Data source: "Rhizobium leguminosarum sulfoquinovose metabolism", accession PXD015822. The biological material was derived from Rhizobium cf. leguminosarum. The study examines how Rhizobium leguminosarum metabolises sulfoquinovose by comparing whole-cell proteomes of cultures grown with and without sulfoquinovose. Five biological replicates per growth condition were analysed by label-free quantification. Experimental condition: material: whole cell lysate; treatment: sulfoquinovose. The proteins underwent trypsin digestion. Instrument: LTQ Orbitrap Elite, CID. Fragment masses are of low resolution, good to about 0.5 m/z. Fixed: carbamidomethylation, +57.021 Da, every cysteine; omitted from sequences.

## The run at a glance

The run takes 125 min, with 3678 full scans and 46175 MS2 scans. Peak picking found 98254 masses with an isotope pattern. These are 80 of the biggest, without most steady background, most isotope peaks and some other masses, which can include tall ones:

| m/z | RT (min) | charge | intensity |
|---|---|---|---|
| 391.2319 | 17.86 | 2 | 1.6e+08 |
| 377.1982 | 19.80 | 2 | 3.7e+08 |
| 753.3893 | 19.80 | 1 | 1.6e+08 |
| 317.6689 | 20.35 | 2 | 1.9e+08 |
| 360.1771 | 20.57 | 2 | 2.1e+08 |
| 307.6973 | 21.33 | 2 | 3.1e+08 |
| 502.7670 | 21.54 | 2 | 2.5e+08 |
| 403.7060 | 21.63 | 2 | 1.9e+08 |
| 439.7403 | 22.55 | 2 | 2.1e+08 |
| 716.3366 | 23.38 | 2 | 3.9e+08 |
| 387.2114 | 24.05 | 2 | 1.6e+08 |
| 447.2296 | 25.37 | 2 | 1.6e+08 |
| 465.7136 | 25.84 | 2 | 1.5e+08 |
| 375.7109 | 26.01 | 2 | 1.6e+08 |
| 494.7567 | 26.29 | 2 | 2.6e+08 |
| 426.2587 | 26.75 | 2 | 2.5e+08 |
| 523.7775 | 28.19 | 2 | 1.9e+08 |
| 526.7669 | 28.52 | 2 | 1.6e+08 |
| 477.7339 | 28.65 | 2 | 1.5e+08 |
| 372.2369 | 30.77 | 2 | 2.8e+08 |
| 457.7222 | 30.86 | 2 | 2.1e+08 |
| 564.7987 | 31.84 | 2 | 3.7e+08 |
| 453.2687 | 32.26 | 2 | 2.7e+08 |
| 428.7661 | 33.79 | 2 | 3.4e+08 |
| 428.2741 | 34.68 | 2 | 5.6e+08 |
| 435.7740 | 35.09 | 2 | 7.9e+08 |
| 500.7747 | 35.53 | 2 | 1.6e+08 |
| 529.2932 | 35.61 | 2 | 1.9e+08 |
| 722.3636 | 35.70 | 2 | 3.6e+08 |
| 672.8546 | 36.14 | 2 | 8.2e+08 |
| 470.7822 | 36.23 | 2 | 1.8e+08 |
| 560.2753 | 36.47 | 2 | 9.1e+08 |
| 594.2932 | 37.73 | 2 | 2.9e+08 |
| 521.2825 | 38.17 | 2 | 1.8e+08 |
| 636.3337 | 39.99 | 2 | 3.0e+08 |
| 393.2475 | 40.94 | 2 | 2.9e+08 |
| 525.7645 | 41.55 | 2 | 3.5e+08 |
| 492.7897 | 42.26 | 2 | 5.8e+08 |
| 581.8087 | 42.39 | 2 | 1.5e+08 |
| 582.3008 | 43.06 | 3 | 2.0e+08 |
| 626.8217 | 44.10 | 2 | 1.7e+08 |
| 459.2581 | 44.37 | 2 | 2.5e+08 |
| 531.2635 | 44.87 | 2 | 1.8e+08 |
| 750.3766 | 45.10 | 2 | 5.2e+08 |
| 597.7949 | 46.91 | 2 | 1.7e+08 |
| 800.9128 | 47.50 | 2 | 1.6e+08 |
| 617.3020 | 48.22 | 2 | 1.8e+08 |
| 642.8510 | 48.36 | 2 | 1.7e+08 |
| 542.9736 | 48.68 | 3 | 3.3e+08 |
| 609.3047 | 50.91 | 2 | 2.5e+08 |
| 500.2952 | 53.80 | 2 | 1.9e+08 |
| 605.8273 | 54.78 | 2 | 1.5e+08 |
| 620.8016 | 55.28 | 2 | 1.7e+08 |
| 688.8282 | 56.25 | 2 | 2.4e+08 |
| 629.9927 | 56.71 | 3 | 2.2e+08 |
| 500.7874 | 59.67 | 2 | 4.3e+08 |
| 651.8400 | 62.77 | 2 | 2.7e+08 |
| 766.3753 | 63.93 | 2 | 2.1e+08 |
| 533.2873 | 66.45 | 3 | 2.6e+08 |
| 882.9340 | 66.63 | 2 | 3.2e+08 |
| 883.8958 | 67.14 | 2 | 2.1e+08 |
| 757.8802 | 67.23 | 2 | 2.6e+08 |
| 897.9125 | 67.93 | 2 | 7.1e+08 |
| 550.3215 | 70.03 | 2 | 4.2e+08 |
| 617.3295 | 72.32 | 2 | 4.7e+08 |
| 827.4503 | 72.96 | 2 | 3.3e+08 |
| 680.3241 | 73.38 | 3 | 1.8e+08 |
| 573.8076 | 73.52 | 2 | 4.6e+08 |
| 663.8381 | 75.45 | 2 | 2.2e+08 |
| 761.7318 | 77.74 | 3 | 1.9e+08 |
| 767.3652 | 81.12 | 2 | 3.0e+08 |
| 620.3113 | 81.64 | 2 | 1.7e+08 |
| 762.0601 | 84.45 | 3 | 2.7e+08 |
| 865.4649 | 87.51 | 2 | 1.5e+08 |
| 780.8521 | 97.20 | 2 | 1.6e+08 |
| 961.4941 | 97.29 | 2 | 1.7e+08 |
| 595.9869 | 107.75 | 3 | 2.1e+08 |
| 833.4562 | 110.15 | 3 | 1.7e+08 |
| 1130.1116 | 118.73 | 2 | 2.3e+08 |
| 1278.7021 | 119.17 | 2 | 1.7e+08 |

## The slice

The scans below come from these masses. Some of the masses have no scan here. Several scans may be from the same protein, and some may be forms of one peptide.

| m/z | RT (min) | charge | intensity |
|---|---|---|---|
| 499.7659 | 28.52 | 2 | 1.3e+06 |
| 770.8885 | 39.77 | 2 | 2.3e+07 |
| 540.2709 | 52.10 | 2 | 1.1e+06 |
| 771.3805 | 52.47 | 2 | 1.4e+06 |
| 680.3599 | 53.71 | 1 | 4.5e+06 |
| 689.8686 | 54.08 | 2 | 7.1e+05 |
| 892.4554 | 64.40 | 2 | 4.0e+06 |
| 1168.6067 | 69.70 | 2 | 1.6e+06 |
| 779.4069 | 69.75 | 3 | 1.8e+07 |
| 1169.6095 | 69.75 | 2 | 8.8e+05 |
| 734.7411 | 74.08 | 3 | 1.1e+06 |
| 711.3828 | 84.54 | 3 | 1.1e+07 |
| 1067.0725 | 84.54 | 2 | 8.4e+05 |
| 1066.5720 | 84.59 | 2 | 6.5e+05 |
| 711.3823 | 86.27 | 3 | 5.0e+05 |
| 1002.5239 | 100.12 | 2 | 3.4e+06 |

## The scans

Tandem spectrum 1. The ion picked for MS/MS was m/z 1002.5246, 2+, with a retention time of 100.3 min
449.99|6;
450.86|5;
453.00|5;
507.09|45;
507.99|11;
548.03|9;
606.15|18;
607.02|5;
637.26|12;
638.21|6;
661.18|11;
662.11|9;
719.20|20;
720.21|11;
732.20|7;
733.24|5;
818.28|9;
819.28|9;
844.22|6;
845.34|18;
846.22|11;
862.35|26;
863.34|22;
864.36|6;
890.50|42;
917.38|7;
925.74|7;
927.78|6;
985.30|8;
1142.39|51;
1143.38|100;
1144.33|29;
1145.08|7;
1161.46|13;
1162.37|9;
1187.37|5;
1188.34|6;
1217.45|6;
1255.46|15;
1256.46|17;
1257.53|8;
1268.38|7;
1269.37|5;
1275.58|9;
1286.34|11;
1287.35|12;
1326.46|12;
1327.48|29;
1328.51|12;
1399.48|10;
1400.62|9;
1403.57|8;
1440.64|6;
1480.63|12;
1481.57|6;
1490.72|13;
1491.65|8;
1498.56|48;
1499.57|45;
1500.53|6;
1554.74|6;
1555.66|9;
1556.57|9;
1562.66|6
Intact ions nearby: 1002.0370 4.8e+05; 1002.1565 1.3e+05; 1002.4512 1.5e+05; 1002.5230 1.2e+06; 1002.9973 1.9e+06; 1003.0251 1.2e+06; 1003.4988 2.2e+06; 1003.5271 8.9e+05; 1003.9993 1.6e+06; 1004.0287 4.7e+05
Peak assignments: y4 (449.99), y10 (1142.39), y11 (1255.46), y12 (1326.46), b9 (862.35), b15 (1554.74), b6-NH3 (548.03), b7-NH3 (661.18), b8-NH3 (732.20), b9-H2O (844.22), b9-NH3 (845.34), b9-NH3 isotope (846.22)
Assignment: GPAPQNLAIPTFSFLSDTK
Posterior probability: 0.75
Alternatives: GPAPQNLAIPTFSFISDTK (confidence 0.15)

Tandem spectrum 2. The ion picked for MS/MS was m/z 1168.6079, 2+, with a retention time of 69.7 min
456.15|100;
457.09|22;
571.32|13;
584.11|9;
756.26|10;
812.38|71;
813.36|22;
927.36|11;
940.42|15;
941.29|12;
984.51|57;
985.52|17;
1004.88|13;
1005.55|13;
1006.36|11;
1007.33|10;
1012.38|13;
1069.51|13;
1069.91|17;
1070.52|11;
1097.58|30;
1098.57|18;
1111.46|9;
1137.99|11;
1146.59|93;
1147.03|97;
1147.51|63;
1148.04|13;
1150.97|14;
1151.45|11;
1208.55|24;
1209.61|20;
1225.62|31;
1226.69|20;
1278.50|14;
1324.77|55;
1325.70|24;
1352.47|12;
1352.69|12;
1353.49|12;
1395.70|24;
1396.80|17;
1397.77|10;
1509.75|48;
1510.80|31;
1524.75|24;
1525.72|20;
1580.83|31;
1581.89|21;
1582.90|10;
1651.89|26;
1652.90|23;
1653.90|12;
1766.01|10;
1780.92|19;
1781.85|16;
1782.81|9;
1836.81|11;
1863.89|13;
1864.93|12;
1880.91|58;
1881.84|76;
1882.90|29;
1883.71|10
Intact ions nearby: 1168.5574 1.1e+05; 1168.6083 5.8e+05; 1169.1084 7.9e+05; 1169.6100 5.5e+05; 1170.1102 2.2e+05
Peak assignments: y4 (456.15), y5 (571.32), y7 (812.38), y8 (927.36), y9 (984.51), y10 (1097.58), y11 (1225.62), y12 (1324.77), y13 (1395.70), y14 (1509.75), y15 (1580.83), y16 (1651.89), y17 (1780.92), y18++ (940.42), y20++ (1069.51), b7 (756.26), b10 (1012.38), b11 (1111.46), b13 (1352.69), b15 (1524.75), b18 (1880.91), b18-NH3 (1863.89), y7 isotope (813.36), y9 isotope (985.52), y10 isotope (1098.57), y11 isotope (1226.69), y12 isotope (1325.70), y13 isotope (1396.80), y14 isotope (1510.80), b15 isotope (1525.72), y15 isotope (1581.89), y16 isotope (1652.90), y17 isotope (1781.85), b18-NH3 isotope (1864.93), b18 isotope (1881.84)
Assignment: TPEEVEAANAVQLGDLKDPIAR
Posterior probability: 0.99
Alternatives: none

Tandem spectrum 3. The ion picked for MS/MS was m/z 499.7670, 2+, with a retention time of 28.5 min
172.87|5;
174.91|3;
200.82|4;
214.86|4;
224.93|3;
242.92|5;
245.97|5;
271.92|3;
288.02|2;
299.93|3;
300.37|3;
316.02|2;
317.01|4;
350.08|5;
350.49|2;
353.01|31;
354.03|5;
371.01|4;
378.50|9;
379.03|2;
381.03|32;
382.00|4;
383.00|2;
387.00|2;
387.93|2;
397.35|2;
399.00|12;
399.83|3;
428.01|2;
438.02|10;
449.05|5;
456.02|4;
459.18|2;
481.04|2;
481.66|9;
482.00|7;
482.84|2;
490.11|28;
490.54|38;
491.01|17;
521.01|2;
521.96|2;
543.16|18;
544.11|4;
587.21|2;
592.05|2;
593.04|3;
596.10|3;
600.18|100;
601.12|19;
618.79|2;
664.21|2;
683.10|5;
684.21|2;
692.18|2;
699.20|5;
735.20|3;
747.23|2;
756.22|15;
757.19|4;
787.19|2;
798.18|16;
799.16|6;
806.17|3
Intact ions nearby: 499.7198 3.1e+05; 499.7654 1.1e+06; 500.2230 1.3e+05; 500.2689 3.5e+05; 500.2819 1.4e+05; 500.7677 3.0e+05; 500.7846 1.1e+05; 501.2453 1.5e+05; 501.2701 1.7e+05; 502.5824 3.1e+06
Peak assignments: y1 (174.91), y2 (245.97), y3 (317.01), y5 (543.16), y6 (600.18), y7 (699.20), y7++ (350.08), y8 (756.22), y8++ (378.50), b2 (242.92), b4 (399.00), b5 (456.02), b2-H2O (224.93), b4-H2O (381.03), b5-H2O (438.02), b7-H2O (664.21), b8-H2O (735.20), b9-H2O (806.17), a4 (371.01), parent-H2O++ (490.54), b4-H2O isotope (382.00), b4 isotope (399.83), y5 isotope (544.11), y6 isotope (601.12), y8 isotope (757.19)
Assignment: ELGVGPEAAR
Posterior probability: 0.99
Alternatives: none

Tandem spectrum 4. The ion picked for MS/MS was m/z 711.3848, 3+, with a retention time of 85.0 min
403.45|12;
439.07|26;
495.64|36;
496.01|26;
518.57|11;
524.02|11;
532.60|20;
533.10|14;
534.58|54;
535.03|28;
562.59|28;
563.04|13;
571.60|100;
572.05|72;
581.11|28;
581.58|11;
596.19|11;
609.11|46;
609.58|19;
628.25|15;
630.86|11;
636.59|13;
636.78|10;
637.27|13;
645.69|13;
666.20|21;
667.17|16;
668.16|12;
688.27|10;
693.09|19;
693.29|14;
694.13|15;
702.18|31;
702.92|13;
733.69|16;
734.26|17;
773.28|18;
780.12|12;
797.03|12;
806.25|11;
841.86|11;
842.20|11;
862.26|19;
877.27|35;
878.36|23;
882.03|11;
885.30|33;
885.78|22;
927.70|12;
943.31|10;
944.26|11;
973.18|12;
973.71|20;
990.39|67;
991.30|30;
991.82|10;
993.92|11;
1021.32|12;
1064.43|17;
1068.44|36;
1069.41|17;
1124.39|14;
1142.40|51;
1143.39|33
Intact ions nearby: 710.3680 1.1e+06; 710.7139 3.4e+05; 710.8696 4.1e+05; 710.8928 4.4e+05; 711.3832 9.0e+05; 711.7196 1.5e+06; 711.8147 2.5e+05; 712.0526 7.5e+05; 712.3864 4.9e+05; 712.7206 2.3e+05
Peak assignments: y5 (563.04), y8 (944.26), y10 (1142.40), y10++ (571.60), y11++ (628.25), b7 (693.29), b8 (806.25), b9 (877.27), b9++ (439.07), b10 (990.39), b10++ (495.64), b17++ (885.30), b16++ or y15++ (841.86), b9 isotope (878.36), b10 isotope (991.30), y10 isotope (1143.39)
Assignment: KGPAPQNLAIPTFSFLSDTK
Posterior probability: 0.80
Alternatives: KGPAPQNLAIPTFSFISDTK (confidence 0.20)

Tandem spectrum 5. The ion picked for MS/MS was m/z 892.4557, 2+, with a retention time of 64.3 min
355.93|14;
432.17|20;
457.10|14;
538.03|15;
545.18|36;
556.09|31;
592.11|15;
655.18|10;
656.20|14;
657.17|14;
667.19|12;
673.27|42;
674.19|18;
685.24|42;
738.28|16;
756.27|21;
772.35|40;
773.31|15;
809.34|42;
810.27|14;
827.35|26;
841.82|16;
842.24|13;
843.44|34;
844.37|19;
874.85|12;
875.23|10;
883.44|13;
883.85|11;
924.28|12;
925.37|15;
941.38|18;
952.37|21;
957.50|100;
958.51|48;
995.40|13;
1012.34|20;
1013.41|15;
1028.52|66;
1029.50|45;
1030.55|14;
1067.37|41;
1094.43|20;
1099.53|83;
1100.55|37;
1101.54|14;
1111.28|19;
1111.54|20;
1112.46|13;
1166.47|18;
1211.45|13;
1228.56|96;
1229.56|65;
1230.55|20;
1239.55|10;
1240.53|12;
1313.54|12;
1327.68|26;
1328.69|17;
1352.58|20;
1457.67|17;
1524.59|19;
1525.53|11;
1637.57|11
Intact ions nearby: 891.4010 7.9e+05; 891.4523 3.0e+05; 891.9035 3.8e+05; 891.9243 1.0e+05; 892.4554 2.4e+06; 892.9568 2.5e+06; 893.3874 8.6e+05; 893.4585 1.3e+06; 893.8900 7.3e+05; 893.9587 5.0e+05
Compared with scan 2, the neutral mass is about 552.30 Da lighter. Recurring here: scan 2's b7, b10, b11, b13 and b15. Moved by the same mass: that scan's y9 to 432.17 (y4 here), y10 to 545.18 (y5 here), y11 to 673.27 (y6 here), y12 to 772.35 (y7 here), y13 to 843.44 (y8 here).
Peak assignments: y4 (432.17), y5 (545.18), y6 (673.27), y7 (772.35), y8 (843.44), y9 (957.50), y10 (1028.52), y11 (1099.53), y12 (1228.56), y13 (1327.68), y16++ (841.82), b4 (457.10), b5 (556.09), b6 (685.24), b7 (756.27), b8 (827.35), b9 (941.38), b10 (1012.34), b11 (1111.54), b12 (1239.55), b13 (1352.58), b15 (1524.59), b6-H2O (667.19), b7-H2O (738.28), b8-H2O (809.34), b9-NH3 (924.28), b10-NH3 (995.40), b11-NH3 (1094.43), a6 (657.17), parent-H2O++ (883.44), y6 isotope (674.19), y7 isotope (773.31), b8-H2O isotope (810.27), y8 isotope (844.37), y9 isotope (958.51), b10 isotope (1013.41), y10 isotope (1029.50), y11 isotope (1100.55), b11 isotope (1112.46), y12 isotope (1229.56), y13 isotope (1328.69), b15 isotope (1525.53)
Assignment: TPEEVEAANAVQLGDLK
Posterior probability: 0.99
Alternatives: none

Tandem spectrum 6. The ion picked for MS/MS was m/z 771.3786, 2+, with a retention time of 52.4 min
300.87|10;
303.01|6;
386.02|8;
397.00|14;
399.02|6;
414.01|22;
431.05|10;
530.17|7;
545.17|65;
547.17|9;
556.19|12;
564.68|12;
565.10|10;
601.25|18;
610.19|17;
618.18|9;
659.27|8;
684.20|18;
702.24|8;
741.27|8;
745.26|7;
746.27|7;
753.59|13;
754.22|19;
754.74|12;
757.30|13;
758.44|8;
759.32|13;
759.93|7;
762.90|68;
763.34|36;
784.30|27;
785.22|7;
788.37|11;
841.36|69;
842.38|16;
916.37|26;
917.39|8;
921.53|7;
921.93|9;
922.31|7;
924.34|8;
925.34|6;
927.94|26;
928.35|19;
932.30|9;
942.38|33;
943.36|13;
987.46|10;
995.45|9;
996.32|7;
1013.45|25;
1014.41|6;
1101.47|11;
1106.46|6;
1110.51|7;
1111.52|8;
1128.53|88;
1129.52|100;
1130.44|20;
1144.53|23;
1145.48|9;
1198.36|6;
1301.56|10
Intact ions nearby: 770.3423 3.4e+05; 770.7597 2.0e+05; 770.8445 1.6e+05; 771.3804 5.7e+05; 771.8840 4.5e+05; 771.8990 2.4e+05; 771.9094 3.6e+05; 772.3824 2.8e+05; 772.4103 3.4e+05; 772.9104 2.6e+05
Peak assignments: y5 (547.17), y6 (618.18), y11 (1129.52), b9 (924.34), b10 (995.45), y5-NH3 (530.17), y6-NH3 (601.25), y9-NH3 (916.37), y11-H2O (1111.52), parent-NH3++ (763.34), y9-NH3 isotope (917.39), b9 isotope (925.34), b10 isotope (996.32), y11 isotope (1130.44)
Assignment: NANLPVDAEATGVDR
Posterior probability: 0.20
Alternatives: PSQTNPAGCVFHVK (confidence 0.05); something unlisted (confidence 0.75)

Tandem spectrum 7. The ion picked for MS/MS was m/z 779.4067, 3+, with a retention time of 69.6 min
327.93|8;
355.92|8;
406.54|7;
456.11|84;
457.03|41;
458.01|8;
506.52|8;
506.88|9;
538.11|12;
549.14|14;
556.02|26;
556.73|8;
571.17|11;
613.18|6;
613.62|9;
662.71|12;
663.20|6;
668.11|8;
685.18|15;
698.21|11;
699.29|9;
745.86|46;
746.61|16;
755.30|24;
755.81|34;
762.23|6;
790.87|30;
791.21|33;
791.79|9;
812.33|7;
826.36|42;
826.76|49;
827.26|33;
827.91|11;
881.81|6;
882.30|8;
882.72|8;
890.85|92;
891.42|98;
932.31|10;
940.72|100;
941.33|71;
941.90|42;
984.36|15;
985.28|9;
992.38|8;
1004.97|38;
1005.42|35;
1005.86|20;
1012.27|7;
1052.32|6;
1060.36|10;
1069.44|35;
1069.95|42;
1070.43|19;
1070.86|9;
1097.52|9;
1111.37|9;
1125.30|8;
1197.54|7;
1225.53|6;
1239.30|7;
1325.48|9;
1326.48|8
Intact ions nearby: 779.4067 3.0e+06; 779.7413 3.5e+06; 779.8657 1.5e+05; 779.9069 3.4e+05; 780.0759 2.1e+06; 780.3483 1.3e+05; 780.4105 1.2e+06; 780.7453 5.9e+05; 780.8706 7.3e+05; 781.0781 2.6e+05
Same neutral mass as scan 2, in a different charge state and at about the same time. Recurring here: scan 2's b10, b11, y4, y5, y7, y10, y11 and y20++.
Peak assignments: y4 (456.11), y5 (571.17), y6 (699.29), y7 (812.33), y7++ (406.54), y10 (1097.52), y10++ (549.14), y11 (1225.53), y11++ (613.62), y12++ (662.71), y13++ (698.21), y14++ (755.81), y15++ (791.21), y16++ (826.76), y17++ (891.42), y19++ (1004.97), y20++ (1069.95), y21+++ (745.86), b3 (327.93), b6 (685.18), b9 (941.33), b10 (1012.27), b11 (1111.37), b11++ (556.73), y17-H2O++ (881.81), b5-H2O (538.11), y18++ or b18++ (940.72), y9 or a10 (984.36)
Assignment: TPEEVEAANAVQLGDLKDPIAR
Posterior probability: 0.99
Alternatives: none

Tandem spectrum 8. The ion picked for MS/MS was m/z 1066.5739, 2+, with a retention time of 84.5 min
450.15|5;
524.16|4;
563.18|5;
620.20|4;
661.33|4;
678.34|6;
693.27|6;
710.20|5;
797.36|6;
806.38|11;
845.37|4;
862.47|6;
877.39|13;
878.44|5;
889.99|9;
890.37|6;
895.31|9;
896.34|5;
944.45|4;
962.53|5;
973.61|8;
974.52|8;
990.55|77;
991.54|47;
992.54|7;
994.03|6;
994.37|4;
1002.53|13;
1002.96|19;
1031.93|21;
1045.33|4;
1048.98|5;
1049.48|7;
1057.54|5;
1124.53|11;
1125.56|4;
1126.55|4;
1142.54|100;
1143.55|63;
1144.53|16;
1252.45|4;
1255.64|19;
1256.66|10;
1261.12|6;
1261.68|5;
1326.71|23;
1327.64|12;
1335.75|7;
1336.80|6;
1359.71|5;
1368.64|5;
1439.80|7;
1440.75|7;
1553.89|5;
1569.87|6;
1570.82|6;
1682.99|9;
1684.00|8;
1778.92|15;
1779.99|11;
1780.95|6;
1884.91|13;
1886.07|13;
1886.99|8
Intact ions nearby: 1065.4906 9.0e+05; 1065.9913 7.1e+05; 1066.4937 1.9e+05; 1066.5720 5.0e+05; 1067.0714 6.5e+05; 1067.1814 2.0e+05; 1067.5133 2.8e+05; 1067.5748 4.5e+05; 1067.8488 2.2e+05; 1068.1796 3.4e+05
Peak assignments: y4 (450.15), y5 (563.18), y6 (710.20), y7 (797.36), y8 (944.45), y10 (1142.54), y11 (1255.64), y12 (1326.71), y13 (1439.80), y14 (1553.89), y16 (1778.92), y16++ (889.99), y19++ (1002.96), b8 (806.38), b9 (877.39), b10 (990.55), b13 (1335.75), b15 (1569.87), b16 (1682.99), b18 (1884.91), y10-H2O (1124.53), b10-NH3 (973.61), a10 (962.53), parent-H2O++ (1057.54), b9 isotope (878.44), b10 isotope (991.54), y10 isotope (1143.55), y11 isotope (1256.66), y12 isotope (1327.64), b13 isotope (1336.80), y13 isotope (1440.75), b15 isotope (1570.82), b16 isotope (1684.00), y16 isotope (1779.99), b18 isotope (1886.07)
Assignment: KGPAPQNLAIPTFSFLSDTK
Posterior probability: 0.80
Alternatives: KGPAPQNLAIPTFSFISDTK (confidence 0.20)

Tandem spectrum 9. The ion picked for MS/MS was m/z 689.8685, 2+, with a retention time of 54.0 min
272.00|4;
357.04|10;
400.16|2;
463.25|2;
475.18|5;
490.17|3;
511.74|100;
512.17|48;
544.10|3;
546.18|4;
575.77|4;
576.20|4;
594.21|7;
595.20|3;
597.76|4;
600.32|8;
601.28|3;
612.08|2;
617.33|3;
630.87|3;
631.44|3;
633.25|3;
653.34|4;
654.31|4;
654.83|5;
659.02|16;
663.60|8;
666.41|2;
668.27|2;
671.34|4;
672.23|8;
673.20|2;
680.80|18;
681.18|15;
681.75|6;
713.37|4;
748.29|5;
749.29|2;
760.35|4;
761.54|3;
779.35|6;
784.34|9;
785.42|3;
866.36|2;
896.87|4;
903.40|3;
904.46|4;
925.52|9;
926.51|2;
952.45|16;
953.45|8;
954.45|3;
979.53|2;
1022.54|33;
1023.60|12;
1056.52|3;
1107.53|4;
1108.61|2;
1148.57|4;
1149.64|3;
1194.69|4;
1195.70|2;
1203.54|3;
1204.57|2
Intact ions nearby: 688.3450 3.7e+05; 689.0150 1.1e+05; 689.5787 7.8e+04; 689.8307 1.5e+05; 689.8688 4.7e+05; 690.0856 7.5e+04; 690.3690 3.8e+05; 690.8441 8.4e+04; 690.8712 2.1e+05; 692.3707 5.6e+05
Peak assignments: y3 (400.16), y5 (600.32), y6 (713.37), y8 (925.52), y8++ (463.25), y9 (1022.54), y9++ (511.74), y11 (1194.69), y11++ (597.76), b4 (357.04), b7 (666.41), b8 (779.35), b9 (866.36), b10 (979.53), b11 (1107.53), b12 (1204.57), parent-H2O++ (680.80), y5 isotope (601.28), y8 isotope (926.51), y9 isotope (1023.60), b11 isotope (1108.61), y11 isotope (1195.70)
Assignment: LAGDPPDISLQPR
Posterior probability: 0.99
Alternatives: none

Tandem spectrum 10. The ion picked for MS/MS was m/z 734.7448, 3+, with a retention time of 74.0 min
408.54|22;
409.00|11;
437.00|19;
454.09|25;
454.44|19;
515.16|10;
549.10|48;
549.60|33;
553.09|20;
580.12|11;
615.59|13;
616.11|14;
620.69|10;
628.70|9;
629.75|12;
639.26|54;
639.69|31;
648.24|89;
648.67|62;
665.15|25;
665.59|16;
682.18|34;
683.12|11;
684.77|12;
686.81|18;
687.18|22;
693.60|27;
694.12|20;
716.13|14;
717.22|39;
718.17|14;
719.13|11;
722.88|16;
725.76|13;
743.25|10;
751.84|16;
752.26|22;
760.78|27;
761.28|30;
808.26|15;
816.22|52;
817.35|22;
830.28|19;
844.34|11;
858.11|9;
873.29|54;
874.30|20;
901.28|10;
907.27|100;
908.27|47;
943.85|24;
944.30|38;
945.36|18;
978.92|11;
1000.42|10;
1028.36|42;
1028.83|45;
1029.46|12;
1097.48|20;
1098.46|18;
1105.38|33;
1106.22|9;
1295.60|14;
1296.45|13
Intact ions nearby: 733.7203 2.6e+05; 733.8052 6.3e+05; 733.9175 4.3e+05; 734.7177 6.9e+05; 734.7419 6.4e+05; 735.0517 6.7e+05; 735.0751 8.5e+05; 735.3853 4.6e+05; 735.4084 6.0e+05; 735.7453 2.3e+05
Peak assignments: y7 (717.22), y8 (830.28), y10 (1000.42), y11 (1097.48), y11++ (549.10), y13 (1295.60), y13++ (648.24), y16++ (760.78), b6 (682.18), b9 (907.27), b11 (1105.38), b14++ (687.18), b15++ (743.25), b19++ (943.85), b20++ (978.92), b21++ (1028.83), b6-NH3 (665.15), b9++ or a4 (454.09), b5 or b11++ (553.09), b16++ or a8 (808.26), b6 isotope (683.12), y7 isotope (718.17), b9 isotope (908.27), b11 isotope (1106.22), y13 isotope (1296.45)
Assignment: RLPDAEPGAPTPAVLETVAAVK
Posterior probability: 0.99
Alternatives: none

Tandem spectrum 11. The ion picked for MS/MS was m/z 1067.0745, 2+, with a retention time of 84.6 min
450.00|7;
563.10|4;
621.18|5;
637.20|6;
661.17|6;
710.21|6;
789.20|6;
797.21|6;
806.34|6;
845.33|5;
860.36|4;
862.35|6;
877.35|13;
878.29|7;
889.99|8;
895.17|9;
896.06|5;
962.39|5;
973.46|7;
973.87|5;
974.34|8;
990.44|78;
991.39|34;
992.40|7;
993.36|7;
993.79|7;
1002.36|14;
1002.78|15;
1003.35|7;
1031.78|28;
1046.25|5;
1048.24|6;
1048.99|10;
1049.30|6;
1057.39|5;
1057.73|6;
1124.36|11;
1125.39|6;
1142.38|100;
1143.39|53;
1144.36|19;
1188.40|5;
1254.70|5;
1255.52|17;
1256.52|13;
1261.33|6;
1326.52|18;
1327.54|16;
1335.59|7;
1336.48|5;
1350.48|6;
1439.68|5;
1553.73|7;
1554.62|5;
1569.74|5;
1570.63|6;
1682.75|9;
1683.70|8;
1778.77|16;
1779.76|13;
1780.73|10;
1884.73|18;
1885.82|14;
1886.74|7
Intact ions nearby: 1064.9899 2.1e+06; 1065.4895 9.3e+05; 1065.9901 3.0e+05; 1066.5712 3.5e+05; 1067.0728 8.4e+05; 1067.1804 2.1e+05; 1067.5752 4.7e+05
Peak assignments: y4 (450.00), y5 (563.10), y6 (710.21), y7 (797.21), y10 (1142.38), y11 (1255.52), y12 (1326.52), y13 (1439.68), y14 (1553.73), y16 (1778.77), y16++ (889.99), y18++ (973.87), y19++ (1002.78), b8 (806.34), b9 (877.35), b10 (990.44), b12 (1188.40), b13 (1335.59), b15 (1569.74), b16 (1682.75), b18 (1884.73), y10-H2O (1124.36), b8-NH3 (789.20), b9-NH3 (860.36), b10-NH3 (973.46), a10 (962.39), parent-H2O++ (1057.39), b9 isotope (878.29), b10 isotope (991.39), y10 isotope (1143.39), y11 isotope (1256.52), y12 isotope (1327.54), b13 isotope (1336.48), y14 isotope (1554.62), b15 isotope (1570.63), b16 isotope (1683.70), y16 isotope (1779.76), b18 isotope (1885.82)
Assignment: KGPAPQNLAIPTFSFLSDTK isolated at M+1
Posterior probability: 0.90
Alternatives: KGPAPQNLAIPTFSFISDTK isolated at M+1 (confidence 0.10)

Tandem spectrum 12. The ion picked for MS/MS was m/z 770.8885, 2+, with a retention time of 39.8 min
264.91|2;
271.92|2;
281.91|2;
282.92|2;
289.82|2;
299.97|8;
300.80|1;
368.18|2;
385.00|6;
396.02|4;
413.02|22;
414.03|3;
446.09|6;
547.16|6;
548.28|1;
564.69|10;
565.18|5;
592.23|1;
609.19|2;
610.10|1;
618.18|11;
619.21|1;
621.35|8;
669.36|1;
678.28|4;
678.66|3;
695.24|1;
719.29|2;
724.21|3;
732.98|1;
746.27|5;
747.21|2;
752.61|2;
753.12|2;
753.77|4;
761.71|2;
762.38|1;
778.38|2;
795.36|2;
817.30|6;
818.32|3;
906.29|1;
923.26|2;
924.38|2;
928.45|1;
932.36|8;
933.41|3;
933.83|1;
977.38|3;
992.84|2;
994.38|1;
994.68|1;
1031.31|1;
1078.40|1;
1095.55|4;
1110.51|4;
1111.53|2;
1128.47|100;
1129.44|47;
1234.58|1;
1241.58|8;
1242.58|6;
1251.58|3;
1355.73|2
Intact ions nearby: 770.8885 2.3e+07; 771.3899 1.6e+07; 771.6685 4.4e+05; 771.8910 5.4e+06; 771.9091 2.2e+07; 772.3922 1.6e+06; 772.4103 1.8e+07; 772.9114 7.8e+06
Peak assignments: y4 (446.09), y5 (547.16), y6 (618.18), y7 (746.27), y8 (817.30), y9 (932.36), y11 (1128.47), y11++ (564.69), y12 (1241.58), y12++ (621.35), y13++ (678.28), b3 (299.97), b4 (413.02), b6 (609.19), b7 (724.21), b9 (923.26), b10 (994.38), b11 (1095.55), b13 (1251.58), y11-H2O (1110.51), b3-H2O (281.91), b3-NH3 (282.92), b4-NH3 (396.02), b10-NH3 (977.38), a4 (385.00), b4 isotope (414.03), y5 isotope (548.28), y6 isotope (619.21), y7 isotope (747.21), y8 isotope (818.32), y9 isotope (933.41), y11-H2O isotope (1111.53), y11 isotope (1129.44), y12 isotope (1242.58)
Assignment: NANLPVDAQATGVDR
Posterior probability: 0.99
Alternatives: none

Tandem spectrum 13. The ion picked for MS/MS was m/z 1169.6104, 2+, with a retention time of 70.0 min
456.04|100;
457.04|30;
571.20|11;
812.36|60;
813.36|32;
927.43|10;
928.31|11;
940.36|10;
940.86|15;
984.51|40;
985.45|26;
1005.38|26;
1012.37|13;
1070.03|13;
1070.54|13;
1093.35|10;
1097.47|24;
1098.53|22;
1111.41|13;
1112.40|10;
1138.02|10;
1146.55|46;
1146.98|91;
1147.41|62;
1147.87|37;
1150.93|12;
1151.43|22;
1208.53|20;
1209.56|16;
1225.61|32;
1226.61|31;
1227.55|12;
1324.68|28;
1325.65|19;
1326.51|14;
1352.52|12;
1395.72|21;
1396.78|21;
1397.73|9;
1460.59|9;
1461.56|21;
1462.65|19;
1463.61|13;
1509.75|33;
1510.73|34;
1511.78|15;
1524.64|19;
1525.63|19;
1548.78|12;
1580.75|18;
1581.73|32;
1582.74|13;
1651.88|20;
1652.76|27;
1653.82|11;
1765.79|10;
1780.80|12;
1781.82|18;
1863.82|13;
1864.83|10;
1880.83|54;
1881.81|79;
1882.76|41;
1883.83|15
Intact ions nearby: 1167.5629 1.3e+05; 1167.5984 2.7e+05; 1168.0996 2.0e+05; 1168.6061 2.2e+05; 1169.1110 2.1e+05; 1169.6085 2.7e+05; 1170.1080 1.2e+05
Peak assignments: y4 (456.04), y5 (571.20), y7 (812.36), y8 (927.43), y9 (984.51), y10 (1097.47), y11 (1225.61), y12 (1324.68), y13 (1395.72), y14 (1509.75), y15 (1580.75), y16 (1651.88), y17 (1780.80), y18++ (940.36), b10 (1012.37), b11 (1111.41), b13 (1352.52), b15 (1524.64), b17 (1765.79), b18 (1880.83), y11-NH3 (1208.53), b11-H2O (1093.35), b18-NH3 (1863.82), y7 isotope (813.36), y9 isotope (985.45), b11 isotope (1112.40), y11-NH3 isotope (1209.56), y12 isotope (1325.65), y13 isotope (1396.78), y14 isotope (1510.73), b15 isotope (1525.63), b18-NH3 isotope (1864.83)
Assignment: TPEEVEAANAVQLGDLKDPIAR isolated at M+2
Posterior probability: 0.98
Alternatives: none

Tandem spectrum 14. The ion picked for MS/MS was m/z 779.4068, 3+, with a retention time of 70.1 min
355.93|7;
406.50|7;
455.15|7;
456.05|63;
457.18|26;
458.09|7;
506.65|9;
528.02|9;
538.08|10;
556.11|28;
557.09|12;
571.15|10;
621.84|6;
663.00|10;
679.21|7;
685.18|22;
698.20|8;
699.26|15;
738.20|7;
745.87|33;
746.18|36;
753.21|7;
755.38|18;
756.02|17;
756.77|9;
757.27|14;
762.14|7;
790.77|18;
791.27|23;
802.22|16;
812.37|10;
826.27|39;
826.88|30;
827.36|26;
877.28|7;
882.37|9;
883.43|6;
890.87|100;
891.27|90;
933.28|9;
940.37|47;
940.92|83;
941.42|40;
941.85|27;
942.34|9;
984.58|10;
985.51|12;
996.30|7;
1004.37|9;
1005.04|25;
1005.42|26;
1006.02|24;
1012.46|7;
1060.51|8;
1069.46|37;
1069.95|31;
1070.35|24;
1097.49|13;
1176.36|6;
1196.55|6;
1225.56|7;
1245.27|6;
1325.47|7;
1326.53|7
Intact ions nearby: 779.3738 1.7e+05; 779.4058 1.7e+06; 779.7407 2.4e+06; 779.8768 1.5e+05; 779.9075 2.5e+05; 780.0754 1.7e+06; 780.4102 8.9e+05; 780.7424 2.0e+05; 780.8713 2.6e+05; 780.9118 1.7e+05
The same precursor as scan 7. The peaks in common include that scan's y12++, y13++, y14++, y15++, y16++, y19++, y20++ and y21+++.
Peak assignments: y4 (456.05), y5 (571.15), y6 (699.26), y7 (812.37), y9 (984.58), y10 (1097.49), y11 (1225.56), y12++ (663.00), y13++ (698.20), y14++ (755.38), y15++ (791.27), y16++ (826.27), y17++ (890.87), y18++ (940.37), y19++ (1005.42), y20++ (1069.46), y21+++ (745.87), b6 (685.18), b10 (1012.46), y20-H2O++ (1060.51), b5-H2O (538.08), b7-H2O (738.20), b5 or b11++ (556.11)
Assignment: TPEEVEAANAVQLGDLKDPIAR
Posterior probability: 0.99
Alternatives: none

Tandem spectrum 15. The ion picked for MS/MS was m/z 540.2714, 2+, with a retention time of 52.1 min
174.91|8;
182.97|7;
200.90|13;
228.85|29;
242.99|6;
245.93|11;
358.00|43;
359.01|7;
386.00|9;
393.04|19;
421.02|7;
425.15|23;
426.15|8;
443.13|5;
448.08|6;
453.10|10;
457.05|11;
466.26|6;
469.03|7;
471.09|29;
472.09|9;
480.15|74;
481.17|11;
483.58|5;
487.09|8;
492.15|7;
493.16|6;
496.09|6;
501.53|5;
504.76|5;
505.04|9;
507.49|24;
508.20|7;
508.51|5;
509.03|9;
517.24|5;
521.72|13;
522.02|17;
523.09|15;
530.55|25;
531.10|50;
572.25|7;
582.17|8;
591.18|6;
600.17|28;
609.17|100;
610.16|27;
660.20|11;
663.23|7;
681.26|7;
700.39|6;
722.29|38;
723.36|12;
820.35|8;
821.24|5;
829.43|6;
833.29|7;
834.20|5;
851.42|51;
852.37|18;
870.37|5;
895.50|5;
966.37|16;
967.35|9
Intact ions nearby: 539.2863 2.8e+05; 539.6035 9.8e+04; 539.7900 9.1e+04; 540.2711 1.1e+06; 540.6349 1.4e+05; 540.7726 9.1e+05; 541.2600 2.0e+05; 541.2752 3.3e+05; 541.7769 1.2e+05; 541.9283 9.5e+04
Peak assignments: y1 (174.91), y2 (245.93), y3 (393.04), y4 (480.15), y5 (609.17), y6 (722.29), y7 (851.42), y8 (966.37), y8++ (483.58), b3 (358.00), b4 (471.09), b5 (600.17), y5-H2O (591.18), y7-H2O (833.29), b4-H2O (453.10), b5-H2O (582.17), a2 (200.90), a4 (443.13), a5 (572.25), parent-H2O++ (531.10), b3 isotope (359.01), b4 isotope (472.09), y4 isotope (481.17), y5 isotope (610.16), y6 isotope (723.36), y7 isotope (852.37), y8 isotope (967.35)
Assignment: LDELESFAR
Posterior probability: 0.99
Alternatives: none

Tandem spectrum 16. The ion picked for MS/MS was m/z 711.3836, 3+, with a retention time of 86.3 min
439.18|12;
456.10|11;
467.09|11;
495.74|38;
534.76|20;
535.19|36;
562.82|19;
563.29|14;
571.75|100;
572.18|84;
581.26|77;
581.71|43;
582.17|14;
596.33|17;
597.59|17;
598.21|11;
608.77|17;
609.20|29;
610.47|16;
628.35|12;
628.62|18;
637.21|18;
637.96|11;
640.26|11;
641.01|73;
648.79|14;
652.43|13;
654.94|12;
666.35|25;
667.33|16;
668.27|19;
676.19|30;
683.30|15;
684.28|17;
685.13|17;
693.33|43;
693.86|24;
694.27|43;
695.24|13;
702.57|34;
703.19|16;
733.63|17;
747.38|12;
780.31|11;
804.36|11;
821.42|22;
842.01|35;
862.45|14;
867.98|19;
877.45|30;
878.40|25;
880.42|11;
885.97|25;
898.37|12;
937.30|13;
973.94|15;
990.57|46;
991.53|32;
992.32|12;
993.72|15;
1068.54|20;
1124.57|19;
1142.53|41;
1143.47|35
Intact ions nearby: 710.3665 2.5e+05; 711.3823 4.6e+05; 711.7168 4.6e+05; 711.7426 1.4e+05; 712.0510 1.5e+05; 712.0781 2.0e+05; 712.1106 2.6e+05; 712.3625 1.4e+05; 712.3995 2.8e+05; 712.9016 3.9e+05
Peak assignments: y5 (563.29), y10 (1142.53), y10++ (571.75), y11++ (628.35), y18++ (973.94), b7 (693.33), b9 (877.45), b9++ (439.18), b10 (990.57), b10++ (495.74), b13++ (668.27), b17++ (885.97), y7-NH3 (780.31), b19++ or y19-H2O++ (993.72), b10 isotope (991.53), y10 isotope (1143.47)
Assignment: KGPAPQNLAIPTFSFLSDTK
Posterior probability: 0.75
Alternatives: KGPAPQNLAIPTFSFISDTK (confidence 0.15)

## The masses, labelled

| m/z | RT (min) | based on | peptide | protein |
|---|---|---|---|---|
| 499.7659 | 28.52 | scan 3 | ELGVGPEAAR | Cysteine methyltransferase (A0A4Q1U9G2) |
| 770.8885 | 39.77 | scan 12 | NANLPVDAQATGVDR | petA |
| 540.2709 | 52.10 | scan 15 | LDELESFAR | Patatin (A0A4Q1TDG5) |
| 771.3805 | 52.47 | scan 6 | NANLPVDAEATGVDR (only a guess) | petA (or a close relative), if the peptide is right |
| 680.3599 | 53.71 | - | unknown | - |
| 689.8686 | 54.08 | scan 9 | LAGDPPDISLQPR | Patatin (A0A4Q1TDG5) |
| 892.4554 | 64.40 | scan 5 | TPEEVEAANAVQLGDLK | petA |
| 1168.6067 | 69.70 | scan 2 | TPEEVEAANAVQLGDLKDPIAR | petA |
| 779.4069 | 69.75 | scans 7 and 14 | TPEEVEAANAVQLGDLKDPIAR | petA |
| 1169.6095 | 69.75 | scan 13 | TPEEVEAANAVQLGDLKDPIAR isolated at M+2 | petA |
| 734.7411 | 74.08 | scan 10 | RLPDAEPGAPTPAVLETVAAVK | Cysteine methyltransferase (A0A4Q1U9G2) |
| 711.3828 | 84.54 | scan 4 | KGPAPQNLAIPTFSFLSDTK (I or L uncertain) | petA |
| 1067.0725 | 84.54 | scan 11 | KGPAPQNLAIPTFSFLSDTK isolated at M+1 | petA |
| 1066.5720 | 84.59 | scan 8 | KGPAPQNLAIPTFSFLSDTK (I or L uncertain) | petA |
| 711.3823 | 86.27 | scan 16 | KGPAPQNLAIPTFSFLSDTK (I or L uncertain) | petA |
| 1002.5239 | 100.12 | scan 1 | GPAPQNLAIPTFSFLSDTK (I or L uncertain) | petA |

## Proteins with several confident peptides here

- Scans 1, 2, 4, 5, 7, 8, 11, 12, 13, 14 and 16: 5 peptides of Ubiquinol-cytochrome c reductase iron-sulfur subunit (petA, A0A179BSD2, Rhizobium leguminosarum). These scans cover residues 83-119 and 169-188 of its 192 residues. Scan 6 may belong here too.
- Scans 3 and 10: 2 peptides of Cysteine methyltransferase (B5P46_04015, A0A4Q1U9G2, Rhizobium leguminosarum). These scans cover residues 47-68 and 116-125 of its 187 residues.
- Scans 9 and 15: 2 peptides of Patatin (B5P46_32945, A0A4Q1TDG5, Rhizobium leguminosarum). These scans cover residues 88-96 and 268-280 of its 321 residues.